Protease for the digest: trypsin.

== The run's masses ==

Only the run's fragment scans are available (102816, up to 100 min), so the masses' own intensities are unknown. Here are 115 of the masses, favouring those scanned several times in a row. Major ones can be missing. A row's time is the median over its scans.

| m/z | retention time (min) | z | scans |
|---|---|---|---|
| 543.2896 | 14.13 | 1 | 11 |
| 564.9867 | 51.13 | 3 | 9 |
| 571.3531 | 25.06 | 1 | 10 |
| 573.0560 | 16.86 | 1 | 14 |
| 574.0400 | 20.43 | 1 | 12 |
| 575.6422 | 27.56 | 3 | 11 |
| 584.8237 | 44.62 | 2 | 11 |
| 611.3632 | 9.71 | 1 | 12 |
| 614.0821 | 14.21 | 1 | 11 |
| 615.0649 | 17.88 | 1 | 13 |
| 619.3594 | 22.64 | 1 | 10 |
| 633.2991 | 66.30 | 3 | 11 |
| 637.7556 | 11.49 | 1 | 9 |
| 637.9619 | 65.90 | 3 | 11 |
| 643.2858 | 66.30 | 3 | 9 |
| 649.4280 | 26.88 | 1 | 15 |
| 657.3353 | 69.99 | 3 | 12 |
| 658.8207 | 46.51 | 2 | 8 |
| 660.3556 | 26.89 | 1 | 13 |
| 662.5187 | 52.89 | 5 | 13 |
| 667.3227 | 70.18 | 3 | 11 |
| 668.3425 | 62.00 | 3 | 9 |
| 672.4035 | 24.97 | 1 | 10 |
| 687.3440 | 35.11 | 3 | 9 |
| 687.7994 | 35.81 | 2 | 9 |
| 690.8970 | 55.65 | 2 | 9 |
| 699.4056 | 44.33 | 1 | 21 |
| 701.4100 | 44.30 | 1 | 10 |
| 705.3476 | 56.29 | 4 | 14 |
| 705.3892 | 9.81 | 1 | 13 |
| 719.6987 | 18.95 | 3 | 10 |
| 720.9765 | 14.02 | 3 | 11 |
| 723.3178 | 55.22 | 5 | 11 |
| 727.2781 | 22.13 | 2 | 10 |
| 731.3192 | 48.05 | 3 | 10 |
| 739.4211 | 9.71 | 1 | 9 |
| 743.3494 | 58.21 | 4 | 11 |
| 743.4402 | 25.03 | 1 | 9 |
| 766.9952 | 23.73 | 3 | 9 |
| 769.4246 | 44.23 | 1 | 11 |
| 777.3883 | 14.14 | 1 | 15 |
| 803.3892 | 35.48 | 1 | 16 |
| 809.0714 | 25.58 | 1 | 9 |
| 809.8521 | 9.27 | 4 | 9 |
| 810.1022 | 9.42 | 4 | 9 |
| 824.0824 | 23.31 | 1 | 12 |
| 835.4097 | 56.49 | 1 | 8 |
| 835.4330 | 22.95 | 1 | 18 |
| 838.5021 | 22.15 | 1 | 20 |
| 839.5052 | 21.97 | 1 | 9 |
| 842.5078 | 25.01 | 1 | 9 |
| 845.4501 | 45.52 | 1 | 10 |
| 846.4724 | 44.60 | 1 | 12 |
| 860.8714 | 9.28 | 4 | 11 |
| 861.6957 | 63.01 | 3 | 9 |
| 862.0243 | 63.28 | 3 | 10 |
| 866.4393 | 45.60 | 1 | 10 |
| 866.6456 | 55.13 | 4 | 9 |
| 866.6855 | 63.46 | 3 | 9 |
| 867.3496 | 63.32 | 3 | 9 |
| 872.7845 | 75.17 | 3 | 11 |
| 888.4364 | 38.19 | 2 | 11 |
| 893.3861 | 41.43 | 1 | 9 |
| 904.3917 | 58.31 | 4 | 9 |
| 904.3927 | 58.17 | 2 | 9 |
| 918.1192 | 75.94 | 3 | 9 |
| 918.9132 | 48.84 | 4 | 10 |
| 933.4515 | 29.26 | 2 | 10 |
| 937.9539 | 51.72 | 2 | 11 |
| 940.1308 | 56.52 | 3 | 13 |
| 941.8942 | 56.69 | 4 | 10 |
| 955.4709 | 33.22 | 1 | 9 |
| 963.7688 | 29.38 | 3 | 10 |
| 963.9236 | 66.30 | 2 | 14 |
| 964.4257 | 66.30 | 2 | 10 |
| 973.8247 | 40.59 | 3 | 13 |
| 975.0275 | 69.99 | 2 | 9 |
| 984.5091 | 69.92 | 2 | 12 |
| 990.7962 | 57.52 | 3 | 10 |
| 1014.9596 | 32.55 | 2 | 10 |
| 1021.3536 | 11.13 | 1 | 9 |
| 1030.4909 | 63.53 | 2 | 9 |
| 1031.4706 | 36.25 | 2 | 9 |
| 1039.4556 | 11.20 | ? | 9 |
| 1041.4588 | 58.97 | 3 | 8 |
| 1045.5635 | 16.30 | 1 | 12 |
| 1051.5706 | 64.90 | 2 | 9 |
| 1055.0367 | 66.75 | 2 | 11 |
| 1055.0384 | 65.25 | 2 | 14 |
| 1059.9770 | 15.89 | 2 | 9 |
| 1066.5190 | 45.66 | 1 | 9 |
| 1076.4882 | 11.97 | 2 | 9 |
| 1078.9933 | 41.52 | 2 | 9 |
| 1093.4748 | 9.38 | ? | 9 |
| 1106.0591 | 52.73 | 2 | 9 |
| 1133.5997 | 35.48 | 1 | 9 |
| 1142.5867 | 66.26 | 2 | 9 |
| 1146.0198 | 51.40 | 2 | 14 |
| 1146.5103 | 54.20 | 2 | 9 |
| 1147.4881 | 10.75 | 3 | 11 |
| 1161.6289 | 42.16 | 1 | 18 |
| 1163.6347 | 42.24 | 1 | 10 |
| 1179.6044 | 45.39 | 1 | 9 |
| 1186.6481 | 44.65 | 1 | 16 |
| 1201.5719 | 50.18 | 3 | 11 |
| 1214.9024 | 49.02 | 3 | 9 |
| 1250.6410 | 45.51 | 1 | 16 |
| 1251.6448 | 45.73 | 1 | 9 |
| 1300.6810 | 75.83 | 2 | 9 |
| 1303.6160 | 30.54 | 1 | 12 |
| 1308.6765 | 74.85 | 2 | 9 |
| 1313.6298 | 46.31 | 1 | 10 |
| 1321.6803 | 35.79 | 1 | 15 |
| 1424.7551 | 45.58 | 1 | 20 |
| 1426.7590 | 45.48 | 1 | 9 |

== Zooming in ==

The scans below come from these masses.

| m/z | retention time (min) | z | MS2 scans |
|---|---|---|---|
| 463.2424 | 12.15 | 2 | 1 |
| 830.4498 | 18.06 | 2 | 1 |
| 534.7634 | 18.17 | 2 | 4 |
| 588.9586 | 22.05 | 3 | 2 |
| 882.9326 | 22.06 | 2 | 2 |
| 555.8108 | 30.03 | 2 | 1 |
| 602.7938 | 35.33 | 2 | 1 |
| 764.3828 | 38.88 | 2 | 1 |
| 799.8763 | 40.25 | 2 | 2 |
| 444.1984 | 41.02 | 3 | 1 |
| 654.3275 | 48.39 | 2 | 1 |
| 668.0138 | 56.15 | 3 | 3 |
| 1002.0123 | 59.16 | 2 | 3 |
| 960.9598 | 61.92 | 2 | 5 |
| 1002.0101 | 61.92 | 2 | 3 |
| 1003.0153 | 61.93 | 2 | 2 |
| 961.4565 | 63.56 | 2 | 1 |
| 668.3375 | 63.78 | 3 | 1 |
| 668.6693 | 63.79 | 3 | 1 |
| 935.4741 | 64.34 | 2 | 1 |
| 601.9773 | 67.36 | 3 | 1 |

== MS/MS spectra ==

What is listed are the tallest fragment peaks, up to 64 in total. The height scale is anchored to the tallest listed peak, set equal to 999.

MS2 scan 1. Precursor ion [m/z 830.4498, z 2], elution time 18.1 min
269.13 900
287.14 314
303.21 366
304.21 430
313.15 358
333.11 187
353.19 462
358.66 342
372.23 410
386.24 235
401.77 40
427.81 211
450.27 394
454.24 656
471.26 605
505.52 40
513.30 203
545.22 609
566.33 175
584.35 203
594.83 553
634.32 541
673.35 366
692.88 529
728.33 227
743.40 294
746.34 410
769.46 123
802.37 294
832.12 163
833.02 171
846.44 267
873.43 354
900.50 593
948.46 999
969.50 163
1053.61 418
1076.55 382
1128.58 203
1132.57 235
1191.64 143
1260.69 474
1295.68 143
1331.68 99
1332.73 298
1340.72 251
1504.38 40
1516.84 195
Interpretation: GSALAAIKGEKDDTVGK [fairly confident]
Marked peaks:
303.21	y3
386.24	y4-H2O
471.26	b6
584.35	b7
634.32	y6
769.46	b9
948.46	y9
1260.69	y12

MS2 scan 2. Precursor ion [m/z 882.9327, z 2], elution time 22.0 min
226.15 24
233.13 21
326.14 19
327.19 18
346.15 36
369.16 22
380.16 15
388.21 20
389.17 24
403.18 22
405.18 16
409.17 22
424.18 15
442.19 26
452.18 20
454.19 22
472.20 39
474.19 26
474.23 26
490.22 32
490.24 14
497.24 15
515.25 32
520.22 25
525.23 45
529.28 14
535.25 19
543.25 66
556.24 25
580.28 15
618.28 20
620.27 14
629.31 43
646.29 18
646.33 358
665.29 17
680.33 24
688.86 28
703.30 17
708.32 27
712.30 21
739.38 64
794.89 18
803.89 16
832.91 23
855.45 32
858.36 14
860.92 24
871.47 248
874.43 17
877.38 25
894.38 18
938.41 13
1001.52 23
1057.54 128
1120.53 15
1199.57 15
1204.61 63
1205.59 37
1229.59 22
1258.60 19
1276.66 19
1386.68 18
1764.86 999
Interpretation: TGETTAFGEPKPGPYGR [confident]
Marked peaks:
389.17	b4
405.18	int AFGE
472.20	b5-H2O
490.22	b5
529.28	y10^2
543.25	b6-H2O
629.31	y6-NH3
646.33	y6
680.33	y13-NH3^2
688.86	y13^2
708.32	b7
739.38	y14^2
794.89	y15-H2O^2
803.89	y15^2
871.47	y8
874.43	p-NH3^2
894.38	b9
1057.54	y10
1199.57	b12-NH3
1204.61	y11
1258.60	y12-NH3
1764.86	p

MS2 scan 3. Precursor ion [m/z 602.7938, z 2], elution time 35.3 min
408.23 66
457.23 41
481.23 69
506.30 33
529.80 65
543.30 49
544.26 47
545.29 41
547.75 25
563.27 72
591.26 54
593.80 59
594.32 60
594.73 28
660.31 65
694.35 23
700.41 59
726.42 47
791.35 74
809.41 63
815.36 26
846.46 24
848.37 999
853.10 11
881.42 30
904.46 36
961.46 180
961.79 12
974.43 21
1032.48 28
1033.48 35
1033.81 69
Interpretation: ATAIGMDC[+57.0215]IPR [confident]
Marked peaks:
481.23	y8^2
545.29	y4
593.80	p-H2O^2
660.31	b7
791.35	y6
848.37	y7
961.46	y8
1032.48	y9
1033.48	y9 M+1

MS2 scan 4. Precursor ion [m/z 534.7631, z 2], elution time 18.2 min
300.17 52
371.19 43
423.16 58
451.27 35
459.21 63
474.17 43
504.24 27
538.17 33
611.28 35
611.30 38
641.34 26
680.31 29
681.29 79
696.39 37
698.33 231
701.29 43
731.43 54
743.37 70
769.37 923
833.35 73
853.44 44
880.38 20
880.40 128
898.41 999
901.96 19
Interpretation: AVEASC[+57.0215]IYR [confident]
Marked peaks:
371.19	b4
451.27	y3
611.30	y4
680.31	y5-H2O
698.33	y5
769.37	y6
880.40	y7-H2O
898.41	y7

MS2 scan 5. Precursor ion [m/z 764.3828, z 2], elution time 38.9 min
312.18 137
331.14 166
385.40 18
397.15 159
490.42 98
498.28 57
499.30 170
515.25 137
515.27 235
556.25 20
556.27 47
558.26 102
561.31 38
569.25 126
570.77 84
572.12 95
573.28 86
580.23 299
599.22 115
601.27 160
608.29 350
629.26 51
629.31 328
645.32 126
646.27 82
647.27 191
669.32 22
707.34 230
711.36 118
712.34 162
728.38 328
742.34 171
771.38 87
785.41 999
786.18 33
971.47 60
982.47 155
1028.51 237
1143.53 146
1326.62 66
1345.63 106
Interpretation: LAQAN[+0.9840]GWGVMVSHR via the M+1 peak [fairly confident]
Marked peaks:
312.18	y2
498.28	y4
556.27	b6
629.31	y5
707.34	y13^2
711.36	y6-NH3
728.38	y6
742.34	b7
785.41	y7
971.47	y8
1028.51	y9
1143.53	y10

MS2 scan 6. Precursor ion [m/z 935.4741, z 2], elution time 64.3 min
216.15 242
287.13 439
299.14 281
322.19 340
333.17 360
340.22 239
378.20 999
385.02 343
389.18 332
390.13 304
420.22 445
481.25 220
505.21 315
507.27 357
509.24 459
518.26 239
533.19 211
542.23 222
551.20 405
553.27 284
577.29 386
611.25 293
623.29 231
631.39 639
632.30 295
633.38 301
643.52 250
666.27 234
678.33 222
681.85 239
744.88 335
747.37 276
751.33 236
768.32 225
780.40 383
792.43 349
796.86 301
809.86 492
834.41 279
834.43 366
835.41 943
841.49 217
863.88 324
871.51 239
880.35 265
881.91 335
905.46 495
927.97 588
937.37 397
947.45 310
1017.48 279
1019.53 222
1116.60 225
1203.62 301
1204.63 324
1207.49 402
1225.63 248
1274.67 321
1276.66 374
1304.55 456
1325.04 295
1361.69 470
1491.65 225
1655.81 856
Interpretation: TLYMSAGQINC[+57.0215]PIVFR [confident]
Marked peaks:
322.19	y2
378.20	b3
481.25	a4
509.24	b4
631.39	y5
905.46	y7
947.45	b9-H2O
1203.62	y10
1204.63	y10 M+1
1274.67	y11
1361.69	y12
1655.81	y14

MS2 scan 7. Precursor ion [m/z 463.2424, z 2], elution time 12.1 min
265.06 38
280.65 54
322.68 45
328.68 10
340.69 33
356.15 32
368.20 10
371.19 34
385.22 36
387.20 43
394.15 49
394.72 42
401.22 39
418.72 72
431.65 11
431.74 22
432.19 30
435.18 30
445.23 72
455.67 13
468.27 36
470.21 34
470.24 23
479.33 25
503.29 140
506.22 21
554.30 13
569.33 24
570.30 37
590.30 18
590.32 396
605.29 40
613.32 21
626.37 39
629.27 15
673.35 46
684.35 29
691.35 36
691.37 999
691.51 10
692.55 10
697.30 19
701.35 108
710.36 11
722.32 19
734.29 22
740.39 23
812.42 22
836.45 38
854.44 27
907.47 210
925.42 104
Interpretation: AYTSTNLR [confident]
Marked peaks:
385.22	y3-NH3
418.72	y7-H2O^2
503.29	y4
506.22	b5-H2O
590.32	y5
673.35	y6-H2O
691.37	y6
854.44	y7

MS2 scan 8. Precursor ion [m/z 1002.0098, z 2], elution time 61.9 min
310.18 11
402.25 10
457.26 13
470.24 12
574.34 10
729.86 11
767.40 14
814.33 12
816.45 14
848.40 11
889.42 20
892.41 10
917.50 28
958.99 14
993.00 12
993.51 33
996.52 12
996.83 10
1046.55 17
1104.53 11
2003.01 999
Interpretation: LLEN[+0.9840]GDKWETEIATNLR [fairly confident]
Marked peaks:
402.25	y3
729.86	y12-NH3^2
816.45	y7
917.50	y8
993.00	p-H2O^2
993.51	p-NH3^2
1046.55	y9
2003.01	p

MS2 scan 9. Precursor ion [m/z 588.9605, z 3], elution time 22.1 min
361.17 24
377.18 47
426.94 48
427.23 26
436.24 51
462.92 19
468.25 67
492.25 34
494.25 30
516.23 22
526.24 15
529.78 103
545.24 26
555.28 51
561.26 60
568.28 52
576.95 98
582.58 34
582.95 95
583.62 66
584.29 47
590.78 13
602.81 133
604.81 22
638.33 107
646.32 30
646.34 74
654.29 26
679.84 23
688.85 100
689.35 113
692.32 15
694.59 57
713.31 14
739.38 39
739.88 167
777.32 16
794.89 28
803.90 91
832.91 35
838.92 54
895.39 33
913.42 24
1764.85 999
Same neutral mass as scan 2, at another charge and at about the same time. Recurring here: scan 2's y6, y13^2, y14^2 and y15^2.
Interpretation: TGETTAFGEPKPGPYGR [confident]
Marked peaks:
377.18	int TAFG
436.24	y8^2
492.25	y4
555.28	y16^3
561.26	b6
582.95	p-H2O^3
602.81	y11^2
638.33	y12^2
646.34	y6
679.84	y13-H2O^2
688.85	y13^2
689.35	y13^2 M+1
739.38	y14^2
794.89	y15-H2O^2
803.90	y15^2
1764.85	p

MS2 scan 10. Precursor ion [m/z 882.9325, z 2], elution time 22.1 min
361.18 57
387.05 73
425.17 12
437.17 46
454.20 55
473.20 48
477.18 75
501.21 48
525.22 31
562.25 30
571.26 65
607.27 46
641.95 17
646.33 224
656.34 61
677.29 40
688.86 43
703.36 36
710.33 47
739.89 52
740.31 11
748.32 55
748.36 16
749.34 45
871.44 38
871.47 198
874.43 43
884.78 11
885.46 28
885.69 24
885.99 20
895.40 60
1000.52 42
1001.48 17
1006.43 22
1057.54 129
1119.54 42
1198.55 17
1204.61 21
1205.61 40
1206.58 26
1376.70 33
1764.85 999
The same precursor as scan 2 and at about the same time. Shared peaks include scan 2's y6, y8, y10, y11 and y13^2.
Interpretation: TGETTAFGEPKPGPYGR [fairly confident]
Marked peaks:
646.33	y6
688.86	y13^2
871.47	y8
874.43	p-NH3^2
1000.52	y9
1057.54	y10
1119.54	b11
1204.61	y11
1376.70	y13
1764.85	p

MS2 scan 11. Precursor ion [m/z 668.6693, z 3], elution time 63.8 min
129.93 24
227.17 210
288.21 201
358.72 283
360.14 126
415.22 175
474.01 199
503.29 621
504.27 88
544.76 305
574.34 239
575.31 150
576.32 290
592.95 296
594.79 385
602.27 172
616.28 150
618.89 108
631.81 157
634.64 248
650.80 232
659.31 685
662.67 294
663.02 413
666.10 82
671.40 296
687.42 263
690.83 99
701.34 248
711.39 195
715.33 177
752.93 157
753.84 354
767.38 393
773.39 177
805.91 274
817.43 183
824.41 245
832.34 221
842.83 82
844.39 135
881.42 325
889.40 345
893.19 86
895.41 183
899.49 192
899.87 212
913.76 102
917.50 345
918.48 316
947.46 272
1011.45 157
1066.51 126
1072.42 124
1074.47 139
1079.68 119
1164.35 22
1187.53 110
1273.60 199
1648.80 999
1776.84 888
Interpretation: LLEN[+0.9840]GDKWETEIATN[+0.9840]LR [fairly confident]
Marked peaks:
227.17	b2
288.21	y2
360.14	int ETE
415.22	int TEIA
504.27	y4
575.31	y5
662.67	p-H2O^3
715.33	b12^2
767.38	y13^2
817.43	y7
889.40	y15^2
918.48	y8
1187.53	b10
1648.80	y14

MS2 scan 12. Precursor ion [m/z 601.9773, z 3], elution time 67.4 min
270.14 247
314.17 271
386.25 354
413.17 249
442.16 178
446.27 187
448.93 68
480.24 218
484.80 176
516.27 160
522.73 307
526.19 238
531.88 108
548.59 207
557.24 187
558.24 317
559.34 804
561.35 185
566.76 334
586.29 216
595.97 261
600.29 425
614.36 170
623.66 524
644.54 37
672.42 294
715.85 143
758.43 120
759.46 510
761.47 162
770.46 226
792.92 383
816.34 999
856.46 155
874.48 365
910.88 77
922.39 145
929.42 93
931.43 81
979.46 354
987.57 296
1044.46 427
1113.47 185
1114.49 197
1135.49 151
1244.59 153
Interpretation: no confident match

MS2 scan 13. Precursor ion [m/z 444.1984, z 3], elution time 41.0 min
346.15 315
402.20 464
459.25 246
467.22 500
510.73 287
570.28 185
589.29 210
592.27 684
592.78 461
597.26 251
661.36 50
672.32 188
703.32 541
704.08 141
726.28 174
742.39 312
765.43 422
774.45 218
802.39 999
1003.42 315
Interpretation: FYSMVDEFHR [confident]
Marked peaks:
346.15	int MVD
459.25	y3
467.22	y7^2
510.73	y8^2
570.28	y4-H2O
592.27	y9^2
703.32	y5
802.39	y6
1003.42	y8-NH3

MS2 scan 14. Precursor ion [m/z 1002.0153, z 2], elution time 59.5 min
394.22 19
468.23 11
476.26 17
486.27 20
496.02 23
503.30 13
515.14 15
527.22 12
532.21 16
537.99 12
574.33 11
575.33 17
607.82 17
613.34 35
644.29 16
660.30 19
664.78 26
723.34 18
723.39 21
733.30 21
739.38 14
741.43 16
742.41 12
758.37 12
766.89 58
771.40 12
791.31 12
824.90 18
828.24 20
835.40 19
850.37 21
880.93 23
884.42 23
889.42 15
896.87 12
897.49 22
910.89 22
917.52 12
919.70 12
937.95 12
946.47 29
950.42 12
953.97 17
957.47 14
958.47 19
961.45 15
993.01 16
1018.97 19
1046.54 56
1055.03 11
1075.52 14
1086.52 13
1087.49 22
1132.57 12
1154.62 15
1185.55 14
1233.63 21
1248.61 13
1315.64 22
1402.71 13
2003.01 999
Relative to scan 11, the neutral mass is about 0.97 Da lighter. Shifted by that mass, divided by the ion's charge: that scan's y4 to 503.30, y5 to 574.33, y8 to 917.52, y13^2 to 766.89.
Interpretation: LLEN[+0.9840]GDKWETEIATNLR [leaning]
Marked peaks:
486.27	y4-NH3
503.30	y4
574.33	y5
607.82	y10-H2O^2
758.37	y13-NH3^2
766.89	y13^2
771.40	b7
917.52	y8
957.47	b8
993.01	p-H2O^2
1046.54	y9
1086.52	b9
2003.01	p

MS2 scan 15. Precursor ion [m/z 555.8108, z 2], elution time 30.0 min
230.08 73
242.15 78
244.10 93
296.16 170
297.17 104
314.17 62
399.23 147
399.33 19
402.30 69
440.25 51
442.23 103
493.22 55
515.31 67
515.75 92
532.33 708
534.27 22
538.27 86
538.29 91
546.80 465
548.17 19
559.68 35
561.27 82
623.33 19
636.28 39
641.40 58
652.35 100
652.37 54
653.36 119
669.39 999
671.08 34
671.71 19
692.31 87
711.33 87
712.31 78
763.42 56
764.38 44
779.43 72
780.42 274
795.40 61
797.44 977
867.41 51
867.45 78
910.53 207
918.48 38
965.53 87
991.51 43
Interpretation: EAIQHMLIR [confident]
Marked peaks:
296.16	b3-H2O
314.17	b3
399.23	y6^2
442.23	b4
515.31	y4-NH3
532.33	y4
546.80	p-H2O^2
561.27	b5-H2O
652.35	y5-NH3
669.39	y5
692.31	b6-H2O
780.42	y6-NH3
797.44	y6
910.53	y7
918.48	b8-H2O

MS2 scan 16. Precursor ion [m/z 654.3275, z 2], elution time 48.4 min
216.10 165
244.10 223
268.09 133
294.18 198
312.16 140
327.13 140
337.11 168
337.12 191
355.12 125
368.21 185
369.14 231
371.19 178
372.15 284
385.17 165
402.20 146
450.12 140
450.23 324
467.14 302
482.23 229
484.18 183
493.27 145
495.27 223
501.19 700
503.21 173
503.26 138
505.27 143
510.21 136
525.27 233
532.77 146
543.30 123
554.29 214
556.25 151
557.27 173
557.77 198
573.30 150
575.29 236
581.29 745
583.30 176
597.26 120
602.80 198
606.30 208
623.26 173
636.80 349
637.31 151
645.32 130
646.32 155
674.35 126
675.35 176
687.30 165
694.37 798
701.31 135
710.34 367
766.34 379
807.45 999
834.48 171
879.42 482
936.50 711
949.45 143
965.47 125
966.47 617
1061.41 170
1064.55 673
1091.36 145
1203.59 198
Interpretation: NEQELLSEAFK [confident]
Marked peaks:
244.10	b2
294.18	y2
355.12	b3-NH3
371.19	int QEL
372.15	b3
501.19	b4
581.29	y5
597.26	b5-NH3
645.32	p-H2O^2
694.37	y6
710.34	b6-NH3
807.45	y7
936.50	y8
1064.55	y9

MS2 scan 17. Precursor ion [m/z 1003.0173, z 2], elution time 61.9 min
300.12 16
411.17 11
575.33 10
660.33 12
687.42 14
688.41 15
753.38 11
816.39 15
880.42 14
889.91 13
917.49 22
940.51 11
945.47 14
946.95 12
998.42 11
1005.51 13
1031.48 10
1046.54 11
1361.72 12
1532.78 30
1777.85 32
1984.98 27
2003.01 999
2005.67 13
Interpretation: LLEN[+0.9840]GDKWETEIATNLR via the M+2 peak [leaning]
Marked peaks:
687.42	y6
753.38	b7-H2O
880.42	y15-NH3^2
917.49	y8
945.47	y16^2
1046.54	y9
1532.78	y13
2003.01	p

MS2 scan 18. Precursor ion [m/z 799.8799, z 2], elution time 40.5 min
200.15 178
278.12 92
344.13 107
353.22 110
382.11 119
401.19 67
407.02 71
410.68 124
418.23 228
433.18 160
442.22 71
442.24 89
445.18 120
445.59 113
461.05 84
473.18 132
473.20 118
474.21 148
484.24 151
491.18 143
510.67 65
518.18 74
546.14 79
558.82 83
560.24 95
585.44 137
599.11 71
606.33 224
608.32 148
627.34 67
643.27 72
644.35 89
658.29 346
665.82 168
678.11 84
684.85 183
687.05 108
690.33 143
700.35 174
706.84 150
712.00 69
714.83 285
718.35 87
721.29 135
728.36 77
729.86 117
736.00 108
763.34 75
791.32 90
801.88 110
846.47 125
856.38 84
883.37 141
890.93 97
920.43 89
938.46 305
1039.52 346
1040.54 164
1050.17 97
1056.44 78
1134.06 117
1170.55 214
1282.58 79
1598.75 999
Interpretation: VAEEMTFFPRDEK [fairly confident]
Marked peaks:
560.24	b5
643.27	b6-H2O
644.35	y5
714.83	y11^2
938.46	y7
1039.52	y8
1170.55	y9
1282.58	y10-NH3
1598.75	p

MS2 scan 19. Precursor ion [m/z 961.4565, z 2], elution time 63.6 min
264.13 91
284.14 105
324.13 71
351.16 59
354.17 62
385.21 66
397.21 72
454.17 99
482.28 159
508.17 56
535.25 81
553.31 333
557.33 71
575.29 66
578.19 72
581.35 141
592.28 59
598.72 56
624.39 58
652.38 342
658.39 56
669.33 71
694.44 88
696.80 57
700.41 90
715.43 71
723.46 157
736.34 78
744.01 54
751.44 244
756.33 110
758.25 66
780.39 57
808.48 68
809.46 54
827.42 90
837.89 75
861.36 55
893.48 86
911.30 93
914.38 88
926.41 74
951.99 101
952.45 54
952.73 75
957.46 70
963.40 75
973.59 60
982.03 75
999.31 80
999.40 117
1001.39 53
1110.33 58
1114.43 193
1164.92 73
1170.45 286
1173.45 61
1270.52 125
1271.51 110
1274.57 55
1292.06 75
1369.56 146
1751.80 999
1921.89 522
Interpretation: GLPWVVVGDEN[+0.9840]YGEGSSR [leaning]
Marked peaks:
482.28	int PWVV
535.25	y5
553.31	b5
581.35	int PWVVV
592.28	y6
652.38	b6
723.46	a7
751.44	b7
808.48	b8
952.45	p-H2O^2
999.40	y9
1114.43	y10
1270.52	y12
1369.56	y13
1751.80	y16
1921.89	p

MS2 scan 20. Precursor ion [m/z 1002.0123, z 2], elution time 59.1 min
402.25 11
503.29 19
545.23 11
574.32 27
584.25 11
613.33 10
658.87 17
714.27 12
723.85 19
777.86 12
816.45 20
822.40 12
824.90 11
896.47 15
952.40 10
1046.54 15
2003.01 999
The same precursor as scan 8, but 3 min earlier. Recurring here: scan 8's y3, y7 and y9.
Interpretation: LLEN[+0.9840]GDKWETEIATNLR [tentative]; alternatively LLENGDKWETEIATNLR via the M+1 peak [doubtful]
The extra dalton could be deamidation or an isotope peak.
Marked peaks for the first candidate:
402.25	y3
503.29	y4
574.32	y5
816.45	y7
1046.54	y9

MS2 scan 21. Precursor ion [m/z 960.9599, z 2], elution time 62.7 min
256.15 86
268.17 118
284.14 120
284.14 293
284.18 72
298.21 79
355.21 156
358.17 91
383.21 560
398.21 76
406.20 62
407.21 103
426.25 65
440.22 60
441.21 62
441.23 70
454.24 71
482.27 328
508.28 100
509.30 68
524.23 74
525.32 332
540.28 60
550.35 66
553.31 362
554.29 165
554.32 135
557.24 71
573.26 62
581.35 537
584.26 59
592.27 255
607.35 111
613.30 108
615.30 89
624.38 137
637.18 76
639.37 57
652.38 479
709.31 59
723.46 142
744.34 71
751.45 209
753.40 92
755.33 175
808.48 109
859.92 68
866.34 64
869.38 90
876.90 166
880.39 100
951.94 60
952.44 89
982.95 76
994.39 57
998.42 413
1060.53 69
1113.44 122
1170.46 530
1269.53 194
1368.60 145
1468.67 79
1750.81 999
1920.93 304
Interpretation: GLPWVVVGDENYGEGSSR [confident]
Marked peaks:
256.15	int PW-CO
268.17	b3
284.14	int PW
298.21	int VVV
383.21	int PWV
406.20	y4
426.25	a4
454.24	b4
482.27	int PWVV
525.32	a5
553.31	b5
581.35	int PWVVV
592.27	y6
652.38	b6
723.46	a7
751.45	b7
755.33	y7
808.48	b8
869.38	y8
951.94	p-H2O^2
952.44	p-NH3^2
998.42	y9
1113.44	y10
1170.46	y11
1269.53	y12
1368.60	y13
1750.81	y16

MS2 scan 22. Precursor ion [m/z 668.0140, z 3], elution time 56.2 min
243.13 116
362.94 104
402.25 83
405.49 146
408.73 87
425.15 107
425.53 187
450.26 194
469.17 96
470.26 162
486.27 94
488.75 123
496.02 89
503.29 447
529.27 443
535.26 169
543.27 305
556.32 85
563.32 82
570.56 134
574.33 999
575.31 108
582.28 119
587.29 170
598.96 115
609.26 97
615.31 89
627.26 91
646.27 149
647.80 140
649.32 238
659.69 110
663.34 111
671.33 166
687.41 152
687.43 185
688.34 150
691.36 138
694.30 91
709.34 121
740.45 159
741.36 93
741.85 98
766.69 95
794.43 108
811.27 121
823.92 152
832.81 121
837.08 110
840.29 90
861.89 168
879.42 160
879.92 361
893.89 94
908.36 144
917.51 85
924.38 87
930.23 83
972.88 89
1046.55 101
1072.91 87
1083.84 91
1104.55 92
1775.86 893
Compared with scan 8, the neutral mass is about 0.98 Da lighter. Recurring here: scan 8's y3, y8 and y9.
Interpretation: LLENGDKWETEIATNLR [confident]
Marked peaks:
243.13	int LE
402.25	y3
408.73	y7^2
450.26	y8-H2O^2
470.26	b4
486.27	y4-NH3
503.29	y4
543.27	b9^2
556.32	y5-H2O
574.33	y5
649.32	b11-H2O^2
687.41	y6
741.36	b13-H2O^2
741.85	b13-NH3^2
823.92	y14^2
879.42	y15-H2O^2
879.92	y15-NH3^2
917.51	y8
1046.55	y9
1775.86	y15

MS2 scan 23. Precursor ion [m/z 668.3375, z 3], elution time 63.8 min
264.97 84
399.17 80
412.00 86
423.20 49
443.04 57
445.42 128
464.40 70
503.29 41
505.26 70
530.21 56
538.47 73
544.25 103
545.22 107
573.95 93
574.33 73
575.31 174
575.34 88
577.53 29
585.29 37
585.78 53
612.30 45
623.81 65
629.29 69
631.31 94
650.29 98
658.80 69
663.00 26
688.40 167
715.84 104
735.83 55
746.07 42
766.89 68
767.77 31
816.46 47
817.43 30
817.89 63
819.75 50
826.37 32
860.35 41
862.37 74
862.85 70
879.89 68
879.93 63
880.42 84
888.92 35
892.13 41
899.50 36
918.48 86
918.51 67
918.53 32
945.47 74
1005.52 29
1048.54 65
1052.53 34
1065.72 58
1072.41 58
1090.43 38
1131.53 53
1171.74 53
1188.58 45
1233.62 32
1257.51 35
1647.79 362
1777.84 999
Interpretation: LLEN[+0.9840]GDKWETEIATNLR [doubtful]; alternatively LLENGDKWETEIATN[+0.9840]LR [doubtful]
The site of the modification is ambiguous.
Marked peaks for the first candidate:
503.29	y4
574.33	y5
585.29	b10-H2O^2
585.78	b10-H2O^2 M+1
650.29	b11-NH3^2
658.80	b11^2
766.89	y13^2
816.46	y7
879.93	y15-H2O^2
880.42	y15-NH3^2
888.92	y15^2
899.50	y8-H2O
945.47	y16^2
1647.79	y14

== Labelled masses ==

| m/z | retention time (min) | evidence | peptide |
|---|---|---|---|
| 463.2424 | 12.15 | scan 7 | AYTSTNLR |
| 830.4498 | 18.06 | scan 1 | GSALAAIKGEKDDTVGK |
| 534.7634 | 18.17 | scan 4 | AVEASC[+57.0215]IYR |
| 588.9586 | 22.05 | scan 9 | TGETTAFGEPKPGPYGR |
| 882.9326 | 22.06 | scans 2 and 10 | TGETTAFGEPKPGPYGR |
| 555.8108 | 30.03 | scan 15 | EAIQHMLIR |
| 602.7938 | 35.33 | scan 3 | ATAIGMDC[+57.0215]IPR |
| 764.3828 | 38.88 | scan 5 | LAQAN[+0.9840]GWGVMVSHR via the M+1 peak |
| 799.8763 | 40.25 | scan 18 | VAEEMTFFPRDEK |
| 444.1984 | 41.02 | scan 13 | FYSMVDEFHR |
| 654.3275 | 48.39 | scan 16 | NEQELLSEAFK |
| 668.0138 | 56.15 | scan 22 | LLENGDKWETEIATNLR |
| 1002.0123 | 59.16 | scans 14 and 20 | LLEN[+0.9840]GDKWETEIATNLR (uncertain) |
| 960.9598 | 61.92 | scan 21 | GLPWVVVGDENYGEGSSR |
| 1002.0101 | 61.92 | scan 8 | LLEN[+0.9840]GDKWETEIATNLR |
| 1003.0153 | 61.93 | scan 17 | LLEN[+0.9840]GDKWETEIATNLR via the M+2 peak (uncertain) |
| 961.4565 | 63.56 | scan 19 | GLPWVVVGDEN[+0.9840]YGEGSSR (uncertain) |
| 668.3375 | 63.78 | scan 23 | LLEN[+0.9840]GDKWETEIATNLR (only a guess) |
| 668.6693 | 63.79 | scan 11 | LLEN[+0.9840]GDKWETEIATN[+0.9840]LR |
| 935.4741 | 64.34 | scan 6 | TLYMSAGQINC[+57.0215]PIVFR |
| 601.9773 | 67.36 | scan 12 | unassigned |